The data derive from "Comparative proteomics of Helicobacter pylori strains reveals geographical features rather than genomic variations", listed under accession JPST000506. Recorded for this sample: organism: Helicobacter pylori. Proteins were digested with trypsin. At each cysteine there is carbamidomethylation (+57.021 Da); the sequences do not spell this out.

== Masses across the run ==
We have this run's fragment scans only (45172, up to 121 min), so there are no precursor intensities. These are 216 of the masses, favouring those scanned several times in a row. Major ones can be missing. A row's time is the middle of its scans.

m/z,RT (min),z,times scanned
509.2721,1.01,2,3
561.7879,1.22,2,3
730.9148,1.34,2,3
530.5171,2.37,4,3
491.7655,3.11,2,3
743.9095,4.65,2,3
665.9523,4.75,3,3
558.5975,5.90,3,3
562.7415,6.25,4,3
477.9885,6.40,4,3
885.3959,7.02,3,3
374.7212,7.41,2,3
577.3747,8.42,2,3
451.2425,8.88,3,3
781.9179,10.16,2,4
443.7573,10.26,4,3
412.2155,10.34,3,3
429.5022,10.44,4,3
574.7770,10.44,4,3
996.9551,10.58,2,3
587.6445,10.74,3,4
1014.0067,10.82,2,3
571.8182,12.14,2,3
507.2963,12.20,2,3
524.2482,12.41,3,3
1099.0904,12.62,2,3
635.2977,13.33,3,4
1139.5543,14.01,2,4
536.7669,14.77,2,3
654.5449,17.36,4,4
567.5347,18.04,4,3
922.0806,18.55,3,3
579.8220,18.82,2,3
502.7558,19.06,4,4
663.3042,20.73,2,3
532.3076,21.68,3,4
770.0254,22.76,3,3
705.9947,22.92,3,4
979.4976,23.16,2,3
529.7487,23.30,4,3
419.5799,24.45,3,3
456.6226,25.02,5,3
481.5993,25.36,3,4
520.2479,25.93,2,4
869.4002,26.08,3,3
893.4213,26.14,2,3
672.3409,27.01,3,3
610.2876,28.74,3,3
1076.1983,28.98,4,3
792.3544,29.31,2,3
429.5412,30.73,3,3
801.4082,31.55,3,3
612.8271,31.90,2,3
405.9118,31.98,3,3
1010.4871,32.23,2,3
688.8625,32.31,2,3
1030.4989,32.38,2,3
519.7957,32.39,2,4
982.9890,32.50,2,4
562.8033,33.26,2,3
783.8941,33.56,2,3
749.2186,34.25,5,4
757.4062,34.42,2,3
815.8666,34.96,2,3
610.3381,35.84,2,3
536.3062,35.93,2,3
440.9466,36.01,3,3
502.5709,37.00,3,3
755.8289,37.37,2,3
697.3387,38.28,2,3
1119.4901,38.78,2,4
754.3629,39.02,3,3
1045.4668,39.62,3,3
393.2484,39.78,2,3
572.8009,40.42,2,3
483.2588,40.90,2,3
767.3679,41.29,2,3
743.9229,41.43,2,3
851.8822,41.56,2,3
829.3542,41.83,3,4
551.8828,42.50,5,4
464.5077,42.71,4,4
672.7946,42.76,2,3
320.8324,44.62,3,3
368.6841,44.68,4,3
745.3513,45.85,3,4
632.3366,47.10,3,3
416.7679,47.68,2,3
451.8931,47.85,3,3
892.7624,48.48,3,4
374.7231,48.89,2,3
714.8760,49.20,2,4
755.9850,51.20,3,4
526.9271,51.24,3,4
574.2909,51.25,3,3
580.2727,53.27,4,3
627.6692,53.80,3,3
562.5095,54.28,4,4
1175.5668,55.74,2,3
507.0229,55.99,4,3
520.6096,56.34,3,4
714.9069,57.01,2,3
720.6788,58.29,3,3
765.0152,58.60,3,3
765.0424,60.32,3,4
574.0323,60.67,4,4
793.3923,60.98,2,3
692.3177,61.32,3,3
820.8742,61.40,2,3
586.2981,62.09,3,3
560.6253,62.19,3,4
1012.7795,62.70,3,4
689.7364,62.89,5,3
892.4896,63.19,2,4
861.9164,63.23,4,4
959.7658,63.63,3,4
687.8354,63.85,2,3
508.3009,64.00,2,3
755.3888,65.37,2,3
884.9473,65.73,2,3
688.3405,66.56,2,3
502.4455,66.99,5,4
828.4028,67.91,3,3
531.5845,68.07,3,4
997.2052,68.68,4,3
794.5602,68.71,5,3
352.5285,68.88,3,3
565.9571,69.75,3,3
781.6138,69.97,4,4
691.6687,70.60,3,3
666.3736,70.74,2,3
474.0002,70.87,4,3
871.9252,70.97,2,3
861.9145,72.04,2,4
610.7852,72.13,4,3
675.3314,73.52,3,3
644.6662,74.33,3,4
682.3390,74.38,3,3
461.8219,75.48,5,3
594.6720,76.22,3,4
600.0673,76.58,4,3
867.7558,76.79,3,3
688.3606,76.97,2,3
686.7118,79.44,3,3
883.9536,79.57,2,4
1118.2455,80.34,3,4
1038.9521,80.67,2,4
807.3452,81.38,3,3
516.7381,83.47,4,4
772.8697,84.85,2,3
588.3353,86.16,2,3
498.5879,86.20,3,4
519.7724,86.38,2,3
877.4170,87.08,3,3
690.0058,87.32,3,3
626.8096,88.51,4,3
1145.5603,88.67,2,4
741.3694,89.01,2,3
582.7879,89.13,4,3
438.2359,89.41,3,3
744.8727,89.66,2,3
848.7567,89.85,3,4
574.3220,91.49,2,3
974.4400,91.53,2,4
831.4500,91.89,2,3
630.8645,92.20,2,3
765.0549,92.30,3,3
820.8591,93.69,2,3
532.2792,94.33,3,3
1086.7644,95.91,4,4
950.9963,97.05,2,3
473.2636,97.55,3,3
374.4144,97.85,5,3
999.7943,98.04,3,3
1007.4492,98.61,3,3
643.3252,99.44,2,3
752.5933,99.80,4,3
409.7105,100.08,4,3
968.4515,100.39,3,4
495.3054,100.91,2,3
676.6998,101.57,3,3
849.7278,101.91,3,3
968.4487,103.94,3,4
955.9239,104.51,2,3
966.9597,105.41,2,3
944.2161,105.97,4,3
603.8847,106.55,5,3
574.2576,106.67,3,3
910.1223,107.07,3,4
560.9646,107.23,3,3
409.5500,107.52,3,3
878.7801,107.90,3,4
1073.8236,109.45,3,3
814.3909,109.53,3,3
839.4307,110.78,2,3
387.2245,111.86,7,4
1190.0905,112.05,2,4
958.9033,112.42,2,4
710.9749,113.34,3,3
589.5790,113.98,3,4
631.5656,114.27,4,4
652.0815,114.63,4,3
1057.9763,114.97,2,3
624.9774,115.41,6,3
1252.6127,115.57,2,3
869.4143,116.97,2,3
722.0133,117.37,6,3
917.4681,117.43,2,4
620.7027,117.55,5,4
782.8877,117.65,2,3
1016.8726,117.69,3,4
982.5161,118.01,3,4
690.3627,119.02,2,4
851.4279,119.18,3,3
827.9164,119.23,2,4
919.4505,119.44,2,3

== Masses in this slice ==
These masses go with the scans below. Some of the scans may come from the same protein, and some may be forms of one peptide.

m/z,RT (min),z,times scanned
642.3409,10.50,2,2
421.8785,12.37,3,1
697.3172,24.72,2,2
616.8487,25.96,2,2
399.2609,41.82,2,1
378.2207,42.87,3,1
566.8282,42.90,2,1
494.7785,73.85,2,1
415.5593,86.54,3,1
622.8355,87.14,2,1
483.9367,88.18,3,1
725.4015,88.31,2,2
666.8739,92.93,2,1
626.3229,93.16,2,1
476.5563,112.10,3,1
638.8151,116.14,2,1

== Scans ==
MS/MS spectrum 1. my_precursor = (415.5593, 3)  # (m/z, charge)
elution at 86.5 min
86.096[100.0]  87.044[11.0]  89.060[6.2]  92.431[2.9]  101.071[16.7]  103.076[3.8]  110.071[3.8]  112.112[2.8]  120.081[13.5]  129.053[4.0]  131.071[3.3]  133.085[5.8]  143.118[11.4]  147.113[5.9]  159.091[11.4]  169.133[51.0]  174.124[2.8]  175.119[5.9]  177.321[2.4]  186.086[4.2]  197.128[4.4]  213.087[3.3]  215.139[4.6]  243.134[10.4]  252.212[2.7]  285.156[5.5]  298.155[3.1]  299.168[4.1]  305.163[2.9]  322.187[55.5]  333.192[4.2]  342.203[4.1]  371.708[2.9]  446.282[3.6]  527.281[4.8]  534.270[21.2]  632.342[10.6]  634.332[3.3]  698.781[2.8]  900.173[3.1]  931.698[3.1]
Annotation: 175.119: y1, 322.187: y2, 534.270: y4, 243.134: b2, 342.203: b3, 527.281: b5, 305.163: y2-17, 215.139: a2, 186.086: internal GQ, 213.087: internal PD, 285.156: internal VGQ, 299.168: internal GQL, 86.096: imm(L/I), 101.071: imm(Q), 120.081: imm(F)
Interpretation: LEVGQLAPDFR
ID confidence: 99%

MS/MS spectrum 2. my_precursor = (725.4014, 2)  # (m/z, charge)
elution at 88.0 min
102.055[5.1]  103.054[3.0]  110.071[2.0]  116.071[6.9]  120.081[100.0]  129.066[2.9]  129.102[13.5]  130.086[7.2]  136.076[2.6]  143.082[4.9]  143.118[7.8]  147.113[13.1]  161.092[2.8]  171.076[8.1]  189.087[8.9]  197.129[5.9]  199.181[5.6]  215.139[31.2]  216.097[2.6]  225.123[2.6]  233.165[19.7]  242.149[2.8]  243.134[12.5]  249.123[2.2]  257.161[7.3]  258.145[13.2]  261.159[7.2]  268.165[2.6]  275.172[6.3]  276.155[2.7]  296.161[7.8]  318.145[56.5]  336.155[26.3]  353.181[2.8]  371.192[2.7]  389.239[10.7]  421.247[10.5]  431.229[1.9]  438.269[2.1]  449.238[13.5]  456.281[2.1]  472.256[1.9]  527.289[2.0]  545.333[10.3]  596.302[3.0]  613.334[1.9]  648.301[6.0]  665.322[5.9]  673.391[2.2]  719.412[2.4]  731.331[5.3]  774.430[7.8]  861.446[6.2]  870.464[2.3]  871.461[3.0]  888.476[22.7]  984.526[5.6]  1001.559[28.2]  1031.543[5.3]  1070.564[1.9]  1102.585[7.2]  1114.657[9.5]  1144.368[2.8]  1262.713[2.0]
Annotation: 147.113: y1, 276.155: y2, 389.239: y3, 545.333: y5, 673.391: y6, 774.430: y7, 888.476: y8, 1001.559: y9, 1114.657: y10, 189.087: b2, 336.155: b3, 449.238: b4, 129.102: y1-18, 130.086: y1-17, 258.145: y2-18, 870.464: y8-18, 871.461: y8-17, 984.526: y9-17, 171.076: b2-18, 318.145: b3-18, 431.229: b4-18, 161.092: a2, 421.247: a4, 215.139: internal LE-28, 216.097: internal NT, 225.123: internal LE-18, 233.165: internal FI-28, 243.134: internal LE, 249.123: internal TF, 261.159: internal FI, 102.055: imm(E), 120.081: imm(F)
Interpretation: STFIINTQGVLEK
ID confidence: 99%

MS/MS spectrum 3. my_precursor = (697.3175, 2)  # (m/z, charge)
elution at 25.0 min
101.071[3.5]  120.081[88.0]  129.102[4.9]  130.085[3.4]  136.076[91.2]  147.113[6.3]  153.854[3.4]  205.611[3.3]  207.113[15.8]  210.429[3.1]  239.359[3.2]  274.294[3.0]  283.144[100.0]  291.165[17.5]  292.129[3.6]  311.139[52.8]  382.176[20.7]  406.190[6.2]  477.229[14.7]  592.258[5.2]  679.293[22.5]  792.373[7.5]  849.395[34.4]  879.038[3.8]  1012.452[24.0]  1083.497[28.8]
Annotation: 147.113: y1, 291.165: y3, 406.190: y4, 477.229: y5, 592.258: y6, 679.293: y7, 792.373: y8, 849.395: y9, 1012.452: y10, 1083.497: y11, 311.139: b2, 382.176: b3, 129.102: y1-18, 130.085: y1-17, 283.144: a2, 292.129: internal AYG, 120.081: imm(F), 136.076: imm(Y)
Interpretation: FYAYGISDADGSK
ID confidence: 99%

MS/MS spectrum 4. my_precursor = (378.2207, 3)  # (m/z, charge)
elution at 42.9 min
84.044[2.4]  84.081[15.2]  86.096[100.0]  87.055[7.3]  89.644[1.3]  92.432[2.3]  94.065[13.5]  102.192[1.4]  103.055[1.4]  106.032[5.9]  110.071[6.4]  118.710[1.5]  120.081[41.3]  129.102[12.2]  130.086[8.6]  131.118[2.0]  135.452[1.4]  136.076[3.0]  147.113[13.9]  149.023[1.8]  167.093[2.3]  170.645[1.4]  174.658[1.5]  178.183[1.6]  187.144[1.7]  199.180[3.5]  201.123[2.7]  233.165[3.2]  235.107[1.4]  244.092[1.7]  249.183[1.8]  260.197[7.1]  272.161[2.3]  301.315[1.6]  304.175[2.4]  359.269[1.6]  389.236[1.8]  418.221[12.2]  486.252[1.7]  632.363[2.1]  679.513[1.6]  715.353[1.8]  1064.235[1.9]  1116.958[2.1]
Annotation: 147.113: y1, 260.197: y2, 359.269: y3, 304.175: b2, 418.221: b3, 129.102: y1-18, 130.086: y1-17, 244.092: internal NE, 84.044: imm(E-18), 84.081: imm(K-17), 86.096: imm(L/I), 87.055: imm(N), 120.081: imm(F)
Interpretation: RFNLNEVLK
ID confidence: 75%
Other contenders: something unlisted (25%)

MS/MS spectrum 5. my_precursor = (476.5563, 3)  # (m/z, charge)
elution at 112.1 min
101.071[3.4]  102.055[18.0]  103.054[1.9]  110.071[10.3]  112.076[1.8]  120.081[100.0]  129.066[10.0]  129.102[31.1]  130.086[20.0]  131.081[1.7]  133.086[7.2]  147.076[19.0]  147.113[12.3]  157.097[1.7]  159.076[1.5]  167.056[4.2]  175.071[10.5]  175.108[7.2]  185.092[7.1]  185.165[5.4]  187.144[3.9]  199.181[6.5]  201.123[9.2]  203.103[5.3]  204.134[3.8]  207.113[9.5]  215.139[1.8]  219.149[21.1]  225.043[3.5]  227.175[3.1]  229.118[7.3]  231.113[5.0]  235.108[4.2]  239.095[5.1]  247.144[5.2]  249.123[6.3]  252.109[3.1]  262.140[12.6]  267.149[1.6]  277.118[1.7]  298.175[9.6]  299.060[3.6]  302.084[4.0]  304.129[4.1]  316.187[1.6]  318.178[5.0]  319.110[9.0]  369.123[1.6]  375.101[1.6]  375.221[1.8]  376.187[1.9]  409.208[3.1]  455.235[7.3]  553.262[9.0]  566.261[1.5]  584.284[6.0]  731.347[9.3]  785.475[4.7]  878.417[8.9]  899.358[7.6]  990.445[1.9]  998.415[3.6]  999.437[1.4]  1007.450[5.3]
Annotation: 147.113: y1, 204.134: y2, 318.178: y3, 455.235: y4, 584.284: y5, 731.347: y6, 878.417: y7, 1007.450: y8, 175.071: b2, 129.102: y1-18, 130.086: y1-17, 304.129: b3-18, 147.076: a2, 201.123: internal VE-28, 207.113: internal SF-28, 219.149: internal FV-28, 229.118: internal VE, 235.108: internal SF, 247.144: internal FV, 249.123: internal EF-28, 252.109: internal HN, 277.118: internal EF, 376.187: internal FVE, 102.055: imm(E), 110.071: imm(H), 120.081: imm(F)
Interpretation: SSFVEFFEHNGK
ID confidence: 99%

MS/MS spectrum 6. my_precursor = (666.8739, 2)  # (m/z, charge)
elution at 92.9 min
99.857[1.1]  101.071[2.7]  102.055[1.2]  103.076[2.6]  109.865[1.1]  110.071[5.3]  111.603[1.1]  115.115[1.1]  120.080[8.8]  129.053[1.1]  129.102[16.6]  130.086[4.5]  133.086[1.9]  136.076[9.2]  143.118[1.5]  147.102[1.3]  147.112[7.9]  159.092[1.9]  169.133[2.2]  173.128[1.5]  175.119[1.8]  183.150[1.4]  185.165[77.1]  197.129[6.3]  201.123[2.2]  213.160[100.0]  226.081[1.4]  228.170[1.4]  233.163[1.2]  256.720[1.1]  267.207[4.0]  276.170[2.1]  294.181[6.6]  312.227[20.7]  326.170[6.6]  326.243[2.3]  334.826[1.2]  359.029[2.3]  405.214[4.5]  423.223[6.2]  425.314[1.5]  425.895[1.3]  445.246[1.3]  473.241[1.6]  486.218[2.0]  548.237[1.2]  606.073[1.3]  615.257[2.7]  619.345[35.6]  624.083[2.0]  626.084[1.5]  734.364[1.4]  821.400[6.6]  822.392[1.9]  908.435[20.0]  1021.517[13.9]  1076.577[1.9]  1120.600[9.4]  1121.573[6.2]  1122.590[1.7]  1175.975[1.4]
Annotation: 147.112: y1, 294.181: y2, 423.223: y3, 619.345: y5, 734.364: y6, 821.400: y7, 908.435: y8, 1021.517: y9, 213.160: b2, 312.227: b3, 425.314: b4, 129.102: y1-18, 130.086: y1-17, 276.170: y2-18, 405.214: y3-18, 185.165: a2, 169.133: internal PV-28, 173.128: internal LS-28, 197.129: internal PV, 201.123: internal LS, 326.170: internal PVE, 326.243: internal LVL, 473.241: internal PVEF, 102.055: imm(E), 120.080: imm(F)
Interpretation: VLVLSSDPVEFK
ID confidence: 99%

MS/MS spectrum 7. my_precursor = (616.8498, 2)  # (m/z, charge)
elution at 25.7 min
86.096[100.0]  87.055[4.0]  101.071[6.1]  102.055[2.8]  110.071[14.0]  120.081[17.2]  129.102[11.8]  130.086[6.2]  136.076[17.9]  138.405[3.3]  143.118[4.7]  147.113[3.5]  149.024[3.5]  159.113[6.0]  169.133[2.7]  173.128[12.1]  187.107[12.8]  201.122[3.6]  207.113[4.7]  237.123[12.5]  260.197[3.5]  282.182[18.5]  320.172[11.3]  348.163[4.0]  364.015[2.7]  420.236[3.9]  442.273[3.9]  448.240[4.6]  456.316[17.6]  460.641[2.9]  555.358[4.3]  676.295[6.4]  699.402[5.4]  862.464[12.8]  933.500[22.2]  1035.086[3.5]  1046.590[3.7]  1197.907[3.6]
Annotation: 147.113: y1, 260.197: y2, 456.316: y4, 699.402: y6, 862.464: y7, 933.500: y8, 1046.590: y9, 187.107: b2, 129.102: y1-18, 130.086: y1-17, 282.182: b3-18, 159.113: a2, 173.128: internal SI-28, 201.122: internal SI, 86.096: imm(L/I), 87.055: imm(N), 102.055: imm(E), 136.076: imm(Y)
Interpretation: VSIAYNEPVLK
ID confidence: 99%

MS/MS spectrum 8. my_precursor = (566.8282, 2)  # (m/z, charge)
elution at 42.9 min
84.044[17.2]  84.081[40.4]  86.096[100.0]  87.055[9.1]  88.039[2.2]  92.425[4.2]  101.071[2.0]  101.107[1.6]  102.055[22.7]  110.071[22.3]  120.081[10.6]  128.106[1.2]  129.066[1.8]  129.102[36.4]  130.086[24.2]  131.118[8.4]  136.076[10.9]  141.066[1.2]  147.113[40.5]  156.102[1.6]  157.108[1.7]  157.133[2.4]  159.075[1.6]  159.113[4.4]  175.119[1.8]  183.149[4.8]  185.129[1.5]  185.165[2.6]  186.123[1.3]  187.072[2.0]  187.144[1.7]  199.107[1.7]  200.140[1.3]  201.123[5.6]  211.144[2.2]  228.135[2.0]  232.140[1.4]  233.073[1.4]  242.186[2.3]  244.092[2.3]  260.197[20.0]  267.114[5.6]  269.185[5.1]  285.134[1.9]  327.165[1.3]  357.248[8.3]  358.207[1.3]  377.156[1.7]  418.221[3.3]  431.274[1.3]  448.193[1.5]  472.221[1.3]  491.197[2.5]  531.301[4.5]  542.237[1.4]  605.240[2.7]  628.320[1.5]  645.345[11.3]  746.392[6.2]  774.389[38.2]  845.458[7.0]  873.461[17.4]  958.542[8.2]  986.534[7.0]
Annotation: 147.113: y1, 260.197: y2, 418.221: b3, 531.301: b4, 645.345: b5, 774.389: b6, 873.461: b7, 986.534: b8, 129.102: y1-18, 130.086: y1-17, 242.186: y2-18, 958.542: y8-18, 628.320: b5-17, 746.392: a6, 845.458: a7, 200.140: internal NL-28, 228.135: internal NL, 244.092: internal NE, 84.044: imm(E-18), 84.081: imm(K-17), 86.096: imm(L/I), 87.055: imm(N), 101.107: imm(K), 102.055: imm(E), 120.081: imm(F)
Interpretation: RFNLNEVLK
ID confidence: 95%

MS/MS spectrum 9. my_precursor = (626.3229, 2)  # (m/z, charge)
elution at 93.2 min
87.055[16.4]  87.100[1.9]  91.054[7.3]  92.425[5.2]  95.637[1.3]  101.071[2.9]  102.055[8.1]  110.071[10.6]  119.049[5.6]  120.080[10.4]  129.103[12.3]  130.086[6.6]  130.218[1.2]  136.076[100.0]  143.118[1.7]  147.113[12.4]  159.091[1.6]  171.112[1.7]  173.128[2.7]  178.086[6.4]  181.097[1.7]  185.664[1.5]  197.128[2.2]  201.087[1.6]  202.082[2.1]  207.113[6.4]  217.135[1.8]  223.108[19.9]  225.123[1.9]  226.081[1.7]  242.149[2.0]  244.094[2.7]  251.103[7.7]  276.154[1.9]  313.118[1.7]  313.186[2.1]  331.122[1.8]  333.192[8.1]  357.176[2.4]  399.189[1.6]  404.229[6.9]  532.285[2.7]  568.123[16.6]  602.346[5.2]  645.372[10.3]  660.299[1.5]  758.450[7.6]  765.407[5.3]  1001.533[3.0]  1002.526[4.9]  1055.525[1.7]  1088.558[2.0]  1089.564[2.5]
Annotation: 147.113: y1, 333.192: y2, 404.229: y3, 532.285: y4, 645.372: y5, 758.450: y6, 1001.533: y8, 251.103: b2, 129.103: y1-18, 130.086: y1-17, 223.108: a2, 202.082: internal SN, 226.081: internal NE-18, 242.149: internal LQ, 244.094: internal NE, 313.186: internal LQA, 331.122: internal SNE, 357.176: internal NEL, 87.055: imm(N), 101.071: imm(Q), 102.055: imm(E), 136.076: imm(Y), 159.091: imm(W)
Interpretation: YSNELLQAWK
ID confidence: 99%

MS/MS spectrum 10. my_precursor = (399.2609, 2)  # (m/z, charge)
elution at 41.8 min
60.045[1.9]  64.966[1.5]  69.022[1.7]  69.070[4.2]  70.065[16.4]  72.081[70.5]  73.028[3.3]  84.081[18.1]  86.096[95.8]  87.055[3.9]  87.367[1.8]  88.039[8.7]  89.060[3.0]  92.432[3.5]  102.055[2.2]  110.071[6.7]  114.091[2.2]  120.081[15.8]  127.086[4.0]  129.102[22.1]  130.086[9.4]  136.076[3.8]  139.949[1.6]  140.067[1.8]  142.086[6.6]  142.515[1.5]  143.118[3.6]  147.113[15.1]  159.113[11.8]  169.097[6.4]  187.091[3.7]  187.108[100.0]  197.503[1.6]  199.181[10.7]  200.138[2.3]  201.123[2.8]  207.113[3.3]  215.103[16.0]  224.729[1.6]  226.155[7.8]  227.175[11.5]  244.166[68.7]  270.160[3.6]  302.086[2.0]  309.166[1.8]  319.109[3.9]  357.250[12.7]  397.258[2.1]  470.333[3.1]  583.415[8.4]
Annotation: 147.113: y1, 244.166: y2, 357.250: y3, 470.333: y4, 583.415: y5, 215.103: b2, 129.102: y1-18, 130.086: y1-17, 226.155: y2-18, 88.039: a1, 187.108: a2, 199.181: internal LL-28, 227.175: internal LL, 70.065: imm(P), 72.081: imm(V), 84.081: imm(K-17), 86.096: imm(L/I)
Interpretation: DVLLLPK
ID confidence: 90%

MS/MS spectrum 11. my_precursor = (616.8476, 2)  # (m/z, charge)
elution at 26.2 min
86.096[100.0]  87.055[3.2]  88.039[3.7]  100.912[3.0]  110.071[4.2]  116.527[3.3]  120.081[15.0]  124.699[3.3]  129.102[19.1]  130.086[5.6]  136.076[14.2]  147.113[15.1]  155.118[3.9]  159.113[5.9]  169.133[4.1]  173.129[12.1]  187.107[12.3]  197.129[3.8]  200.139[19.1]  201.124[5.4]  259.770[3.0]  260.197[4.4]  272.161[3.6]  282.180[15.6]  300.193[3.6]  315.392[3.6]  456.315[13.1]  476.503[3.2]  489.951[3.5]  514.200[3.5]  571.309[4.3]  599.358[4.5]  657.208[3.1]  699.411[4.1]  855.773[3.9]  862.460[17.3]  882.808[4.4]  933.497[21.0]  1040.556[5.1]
Same precursor as scan 7. The peaks in common include scan 7's b2, y1, y2, y4, y6, y7 and y8.
Annotation: 147.113: y1, 260.197: y2, 456.315: y4, 699.411: y6, 862.460: y7, 933.497: y8, 187.107: b2, 300.193: b3, 129.102: y1-18, 130.086: y1-17, 282.180: b3-18, 159.113: a2, 169.133: internal PV-28, 173.129: internal SI-28, 197.129: internal PV, 201.124: internal SI, 272.161: internal SIA, 86.096: imm(L/I), 87.055: imm(N), 136.076: imm(Y)
Interpretation: VSIAYNEPVLK
ID confidence: 99%

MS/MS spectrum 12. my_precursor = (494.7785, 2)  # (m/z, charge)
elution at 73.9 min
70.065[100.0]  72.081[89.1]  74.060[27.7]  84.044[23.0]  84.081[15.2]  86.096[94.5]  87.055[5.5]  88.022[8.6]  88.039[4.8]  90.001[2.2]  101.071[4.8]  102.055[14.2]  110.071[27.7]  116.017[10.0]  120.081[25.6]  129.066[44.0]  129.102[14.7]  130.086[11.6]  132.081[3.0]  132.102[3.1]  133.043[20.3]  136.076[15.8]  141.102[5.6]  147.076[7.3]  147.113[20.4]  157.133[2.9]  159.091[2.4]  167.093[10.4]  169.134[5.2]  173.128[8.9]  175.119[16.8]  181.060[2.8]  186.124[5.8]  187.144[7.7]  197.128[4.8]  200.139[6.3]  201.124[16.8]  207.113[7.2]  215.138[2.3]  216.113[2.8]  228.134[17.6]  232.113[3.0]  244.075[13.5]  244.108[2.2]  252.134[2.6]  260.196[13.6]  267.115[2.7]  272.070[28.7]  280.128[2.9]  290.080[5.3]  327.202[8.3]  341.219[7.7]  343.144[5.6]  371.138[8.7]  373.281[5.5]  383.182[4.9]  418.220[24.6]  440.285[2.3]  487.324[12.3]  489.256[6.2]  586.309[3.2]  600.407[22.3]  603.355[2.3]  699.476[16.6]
Annotation: 147.113: y1, 260.196: y2, 373.281: y3, 487.324: y4, 600.407: y5, 699.476: y6, 290.080: b2, 129.102: y1-18, 130.086: y1-17, 272.070: b2-18, 371.138: b3-18, 102.055: a1, 327.202: internal VLN, 341.219: internal LNI, 440.285: internal VLNI, 72.081: imm(V), 84.044: imm(E-18), 84.081: imm(K-17), 86.096: imm(L/I), 87.055: imm(N), 133.043: imm(C(cam))
Interpretation: ECVLNILK
ID confidence: 50%
Other contenders: ECVLNLLK (50%)
Mass alone cannot separate the I and L versions.

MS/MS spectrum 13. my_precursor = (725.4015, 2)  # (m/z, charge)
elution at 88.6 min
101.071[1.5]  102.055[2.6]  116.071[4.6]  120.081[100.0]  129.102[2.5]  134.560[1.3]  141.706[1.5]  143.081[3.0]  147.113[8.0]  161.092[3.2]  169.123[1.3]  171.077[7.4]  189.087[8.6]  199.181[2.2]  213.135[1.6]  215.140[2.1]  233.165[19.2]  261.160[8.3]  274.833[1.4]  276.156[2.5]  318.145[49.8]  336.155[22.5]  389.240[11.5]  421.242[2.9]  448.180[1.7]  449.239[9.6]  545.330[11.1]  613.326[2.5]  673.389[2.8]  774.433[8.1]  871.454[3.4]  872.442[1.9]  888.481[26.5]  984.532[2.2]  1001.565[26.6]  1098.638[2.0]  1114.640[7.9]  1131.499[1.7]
Same precursor as scan 2. Shared peaks include that scan's y2, y3, y5, y6, y7, y8, y9 and y10.
Annotation: 147.113: y1, 276.156: y2, 389.240: y3, 545.330: y5, 673.389: y6, 774.433: y7, 888.481: y8, 1001.565: y9, 1114.640: y10, 189.087: b2, 336.155: b3, 449.239: b4, 129.102: y1-18, 871.454: y8-17, 984.532: y9-17, 171.077: b2-18, 318.145: b3-18, 161.092: a2, 421.242: a4, 233.165: internal FI-28, 261.160: internal FI, 101.071: imm(Q), 102.055: imm(E), 120.081: imm(F)
Interpretation: STFIINTQGVLEK
ID confidence: 99%

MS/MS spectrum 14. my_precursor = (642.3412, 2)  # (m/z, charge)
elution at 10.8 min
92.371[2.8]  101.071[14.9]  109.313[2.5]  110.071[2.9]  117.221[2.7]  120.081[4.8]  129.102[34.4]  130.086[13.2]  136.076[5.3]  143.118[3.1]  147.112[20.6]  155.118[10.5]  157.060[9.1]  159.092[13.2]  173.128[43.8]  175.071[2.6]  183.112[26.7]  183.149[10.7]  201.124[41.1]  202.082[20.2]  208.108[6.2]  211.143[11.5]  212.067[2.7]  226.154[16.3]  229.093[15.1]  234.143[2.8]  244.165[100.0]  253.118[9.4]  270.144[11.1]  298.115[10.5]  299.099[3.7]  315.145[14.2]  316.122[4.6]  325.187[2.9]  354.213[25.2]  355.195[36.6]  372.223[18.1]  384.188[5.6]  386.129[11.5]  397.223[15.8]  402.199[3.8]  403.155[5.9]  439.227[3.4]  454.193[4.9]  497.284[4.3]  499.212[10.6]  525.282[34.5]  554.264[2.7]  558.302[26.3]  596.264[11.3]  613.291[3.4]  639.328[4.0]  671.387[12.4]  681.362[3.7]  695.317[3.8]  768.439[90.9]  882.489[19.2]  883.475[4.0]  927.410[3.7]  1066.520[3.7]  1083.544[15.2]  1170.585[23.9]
Annotation: 147.112: y1, 244.165: y2, 372.223: y3, 558.302: y4, 671.387: y5, 768.439: y6, 882.489: y7, 1083.544: y9, 1170.585: y10, 201.124: b2, 402.199: b4, 613.291: b6, 129.102: y1-18, 130.086: y1-17, 226.154: y2-18, 354.213: y3-18, 355.195: y3-17, 1066.520: y9-17, 183.112: b2-18, 270.144: b3-18, 384.188: b4-18, 499.212: b5-17, 596.264: b6-17, 173.128: a2, 157.060: internal SS-18, 175.071: internal SS, 183.149: internal PL-28, 202.082: internal SN, 211.143: internal PL, 229.093: internal NN, 298.115: internal SNN-18, 315.145: internal WQ, 316.122: internal SNN, 325.187: internal NPL, 397.223: internal PLW, 403.155: internal SSNN, 439.227: internal NNPL, 525.282: internal PLWQ, 101.071: imm(Q), 159.092: imm(W)
Interpretation: ISSNNPLWQPK
ID confidence: 99%

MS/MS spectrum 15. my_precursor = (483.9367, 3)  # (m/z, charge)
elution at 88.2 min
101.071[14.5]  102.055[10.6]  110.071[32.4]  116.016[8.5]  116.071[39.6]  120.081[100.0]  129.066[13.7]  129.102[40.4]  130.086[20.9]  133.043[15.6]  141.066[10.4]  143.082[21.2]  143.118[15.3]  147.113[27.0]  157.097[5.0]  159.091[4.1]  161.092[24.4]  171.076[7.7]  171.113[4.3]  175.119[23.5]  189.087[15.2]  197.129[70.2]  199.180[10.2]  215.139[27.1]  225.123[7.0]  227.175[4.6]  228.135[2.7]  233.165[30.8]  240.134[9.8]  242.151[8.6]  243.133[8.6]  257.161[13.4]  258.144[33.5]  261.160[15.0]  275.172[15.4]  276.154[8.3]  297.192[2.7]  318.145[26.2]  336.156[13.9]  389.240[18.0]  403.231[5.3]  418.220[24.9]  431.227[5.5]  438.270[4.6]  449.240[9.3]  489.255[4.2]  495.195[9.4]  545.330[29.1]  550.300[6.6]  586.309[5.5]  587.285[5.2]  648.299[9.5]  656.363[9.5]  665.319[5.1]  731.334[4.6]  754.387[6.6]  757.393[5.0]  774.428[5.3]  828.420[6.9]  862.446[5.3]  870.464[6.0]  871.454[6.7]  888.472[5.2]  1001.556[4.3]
The same neutral mass as scan 2, at another charge and at about the same time. The peaks in common include scan 2's b3, b4, y1, y2, y3, y5, y8 and y9.
Annotation: 147.113: y1, 276.154: y2, 389.240: y3, 545.330: y5, 888.472: y8, 1001.556: y9, 189.087: b2, 336.156: b3, 449.240: b4, 129.102: y1-18, 130.086: y1-17, 258.144: y2-18, 656.363: y6-17, 870.464: y8-18, 871.454: y8-17, 171.076: b2-18, 318.145: b3-18, 431.227: b4-18, 161.092: a2, 101.071: imm(Q), 102.055: imm(E), 120.081: imm(F)
Interpretation: STFIINTQGVLEK
ID confidence: 99%

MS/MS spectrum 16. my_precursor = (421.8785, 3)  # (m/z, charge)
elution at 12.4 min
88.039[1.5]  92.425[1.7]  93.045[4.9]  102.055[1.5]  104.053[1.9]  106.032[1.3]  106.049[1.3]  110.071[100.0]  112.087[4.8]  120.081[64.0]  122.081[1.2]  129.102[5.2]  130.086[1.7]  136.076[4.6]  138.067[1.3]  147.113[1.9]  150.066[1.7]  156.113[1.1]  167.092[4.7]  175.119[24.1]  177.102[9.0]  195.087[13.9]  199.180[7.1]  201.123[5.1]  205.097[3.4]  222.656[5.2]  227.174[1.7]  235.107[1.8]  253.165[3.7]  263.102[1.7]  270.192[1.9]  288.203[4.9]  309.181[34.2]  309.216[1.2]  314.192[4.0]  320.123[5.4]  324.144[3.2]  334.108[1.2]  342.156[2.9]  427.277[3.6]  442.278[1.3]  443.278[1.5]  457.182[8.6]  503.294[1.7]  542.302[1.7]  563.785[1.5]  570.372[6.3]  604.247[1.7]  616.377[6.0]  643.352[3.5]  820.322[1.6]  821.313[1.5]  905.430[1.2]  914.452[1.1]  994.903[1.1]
Annotation: 175.119: y1, 222.656: y3^2, 563.785: y9^2, 195.087: b2, 342.156: b3, 457.182: b4, 604.247: b5, 820.322: b7, 314.192: y2-17, 427.277: y3-17, 542.302: y4-17, 643.352: y5-17, 324.144: b3-18, 167.092: a2, 177.102: internal GF-28, 205.097: internal GF, 235.107: internal FD-28, 263.102: internal FD, 270.192: internal IR, 320.123: internal GFD, 88.039: imm(D), 110.071: imm(H), 112.087: imm(R-17), 120.081: imm(F)
Interpretation: HGFDFTDIRR
ID confidence: 99%

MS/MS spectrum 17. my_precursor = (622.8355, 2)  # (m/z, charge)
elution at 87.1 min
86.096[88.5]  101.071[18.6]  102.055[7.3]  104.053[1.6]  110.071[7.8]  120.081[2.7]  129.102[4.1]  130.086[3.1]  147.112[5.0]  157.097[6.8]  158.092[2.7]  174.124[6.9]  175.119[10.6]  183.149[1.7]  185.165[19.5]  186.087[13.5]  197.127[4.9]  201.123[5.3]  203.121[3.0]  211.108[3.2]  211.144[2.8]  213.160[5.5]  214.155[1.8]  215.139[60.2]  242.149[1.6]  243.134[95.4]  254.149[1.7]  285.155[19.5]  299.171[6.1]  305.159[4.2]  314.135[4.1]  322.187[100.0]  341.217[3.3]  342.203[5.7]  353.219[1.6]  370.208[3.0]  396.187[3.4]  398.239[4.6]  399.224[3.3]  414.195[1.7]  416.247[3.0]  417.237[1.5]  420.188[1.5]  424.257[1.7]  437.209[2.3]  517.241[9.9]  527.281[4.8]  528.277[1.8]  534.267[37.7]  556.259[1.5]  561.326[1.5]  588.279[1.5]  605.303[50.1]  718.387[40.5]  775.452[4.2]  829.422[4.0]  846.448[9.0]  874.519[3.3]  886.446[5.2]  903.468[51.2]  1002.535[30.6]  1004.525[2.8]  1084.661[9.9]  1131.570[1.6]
The same neutral mass as scan 1, in a different charge state. Recurring here: scan 1's b2, b3, b5, y1, y2 and y4.
Annotation: 175.119: y1, 322.187: y2, 437.209: y3, 534.267: y4, 605.303: y5, 718.387: y6, 846.448: y7, 903.468: y8, 1002.535: y9, 1131.570: y10, 243.134: b2, 342.203: b3, 399.224: b4, 527.281: b5, 158.092: y1-17, 305.159: y2-17, 420.188: y3-17, 517.241: y4-17, 588.279: y5-17, 829.422: y7-17, 886.446: y8-17, 215.139: a2, 129.102: internal VG-28, 157.097: internal VG, 186.087: internal GQ, 214.155: internal QL-28, 242.149: internal QL, 285.155: internal VGQ, 299.171: internal GQL, 370.208: internal GQLA, 398.239: internal VGQL, 414.195: internal EVGQ, 86.096: imm(L/I), 101.071: imm(Q), 102.055: imm(E), 120.081: imm(F)
Interpretation: LEVGQLAPDFR
ID confidence: 99%

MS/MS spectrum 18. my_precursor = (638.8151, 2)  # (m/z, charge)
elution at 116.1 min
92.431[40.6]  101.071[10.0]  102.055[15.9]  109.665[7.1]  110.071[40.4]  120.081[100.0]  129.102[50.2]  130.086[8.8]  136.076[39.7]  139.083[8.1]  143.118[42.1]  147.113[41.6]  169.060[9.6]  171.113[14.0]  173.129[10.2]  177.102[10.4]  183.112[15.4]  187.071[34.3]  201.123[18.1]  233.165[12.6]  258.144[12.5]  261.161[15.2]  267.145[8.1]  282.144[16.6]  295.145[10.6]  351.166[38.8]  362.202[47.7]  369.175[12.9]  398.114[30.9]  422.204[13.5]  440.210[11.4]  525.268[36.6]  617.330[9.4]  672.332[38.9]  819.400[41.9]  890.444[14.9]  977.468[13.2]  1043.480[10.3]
Annotation: 147.113: y1, 362.202: y3, 525.268: y4, 672.332: y5, 819.400: y6, 890.444: y7, 977.468: y8, 187.071: b2, 129.102: y1-18, 130.086: y1-17, 258.144: y2-17, 169.060: b2-18, 282.144: b3-18, 369.175: b4-18, 440.210: b5-18, 102.055: a1, 143.118: internal GL-28, 171.113: internal GL, 173.129: internal LS-28, 183.112: internal LS-18, 201.123: internal LS, 295.145: internal FF, 101.071: imm(Q), 120.081: imm(F), 136.076: imm(Y)
Interpretation: EGLSAFFYSQK
ID confidence: 99%

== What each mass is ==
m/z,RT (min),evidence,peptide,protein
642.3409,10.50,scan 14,ISSNNPLWQPK,Putative periplasmic protein (A0A6J3VC72)
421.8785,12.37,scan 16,HGFDFTDIRR,Putative periplasmic protein (A0A6J3VC72)
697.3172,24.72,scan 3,FYAYGISDADGSK,DUF2147 domain-containing protein (A0A7K1NYW3)
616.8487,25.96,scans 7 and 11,VSIAYNEPVLK,Lipopolysaccharide heptosyltransferase 1 (A0A1Q9JB68)
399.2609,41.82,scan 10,DVLLLPK,Lipopolysaccharide heptosyltransferase 1 (A0A1Q9JB68)
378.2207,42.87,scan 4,RFNLNEVLK (uncertain),"DUF2147 domain-containing protein (A0A7K1NYW3), if the peptide is right"
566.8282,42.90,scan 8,RFNLNEVLK,DUF2147 domain-containing protein (A0A7K1NYW3)
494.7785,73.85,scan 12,ECVLNILK (I or L uncertain),Lipopolysaccharide heptosyltransferase 1 (A0A1Q9JB68)
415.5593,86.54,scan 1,LEVGQLAPDFR,Putative peroxiredoxin bcp (A0A083YDS9)
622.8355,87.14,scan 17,LEVGQLAPDFR,Putative peroxiredoxin bcp (A0A083YDS9)
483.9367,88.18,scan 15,STFIINTQGVLEK,Putative peroxiredoxin bcp (A0A083YDS9)
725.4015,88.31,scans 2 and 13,STFIINTQGVLEK,Putative peroxiredoxin bcp (A0A083YDS9)
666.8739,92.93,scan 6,VLVLSSDPVEFK,Putative periplasmic protein (A0A6J3VC72)
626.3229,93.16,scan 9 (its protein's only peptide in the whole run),YSNELLQAWK,exbB2 (or a close relative) (rests on one peptide)
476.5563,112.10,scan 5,SSFVEFFEHNGK,DUF2147 domain-containing protein (A0A7K1NYW3)
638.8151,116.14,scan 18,EGLSAFFYSQK,Lipopolysaccharide heptosyltransferase 1 (A0A1Q9JB68)

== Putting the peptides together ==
- Scans 1, 2, 13, 15 and 17: 2 peptides of Putative peroxiredoxin bcp (BB468_06215, A0A083YDS9). These scans cover residues 4-14 and 122-134 of its 152 residues.
- Scans 3, 5 and 8: 3 peptides of DUF2147 domain-containing protein (F7218_01590, A0A7K1NYW3). These scans cover residues 33-57 and 150-158 of its 165 residues. Scan 4 may belong here too.
- Scans 6, 14 and 16: 3 peptides of Putative periplasmic protein (A0A6J3VC72). These scans cover residues 146-155, 177-188 and 206-216 of its 273 residues.
- Scans 7, 10, 11, 12 and 18: 4 peptides of Lipopolysaccharide heptosyltransferase 1 (BIZ48_00805, A0A1Q9JB68). These scans cover residues 117-138, 239-245 and 326-333 of its 338 residues.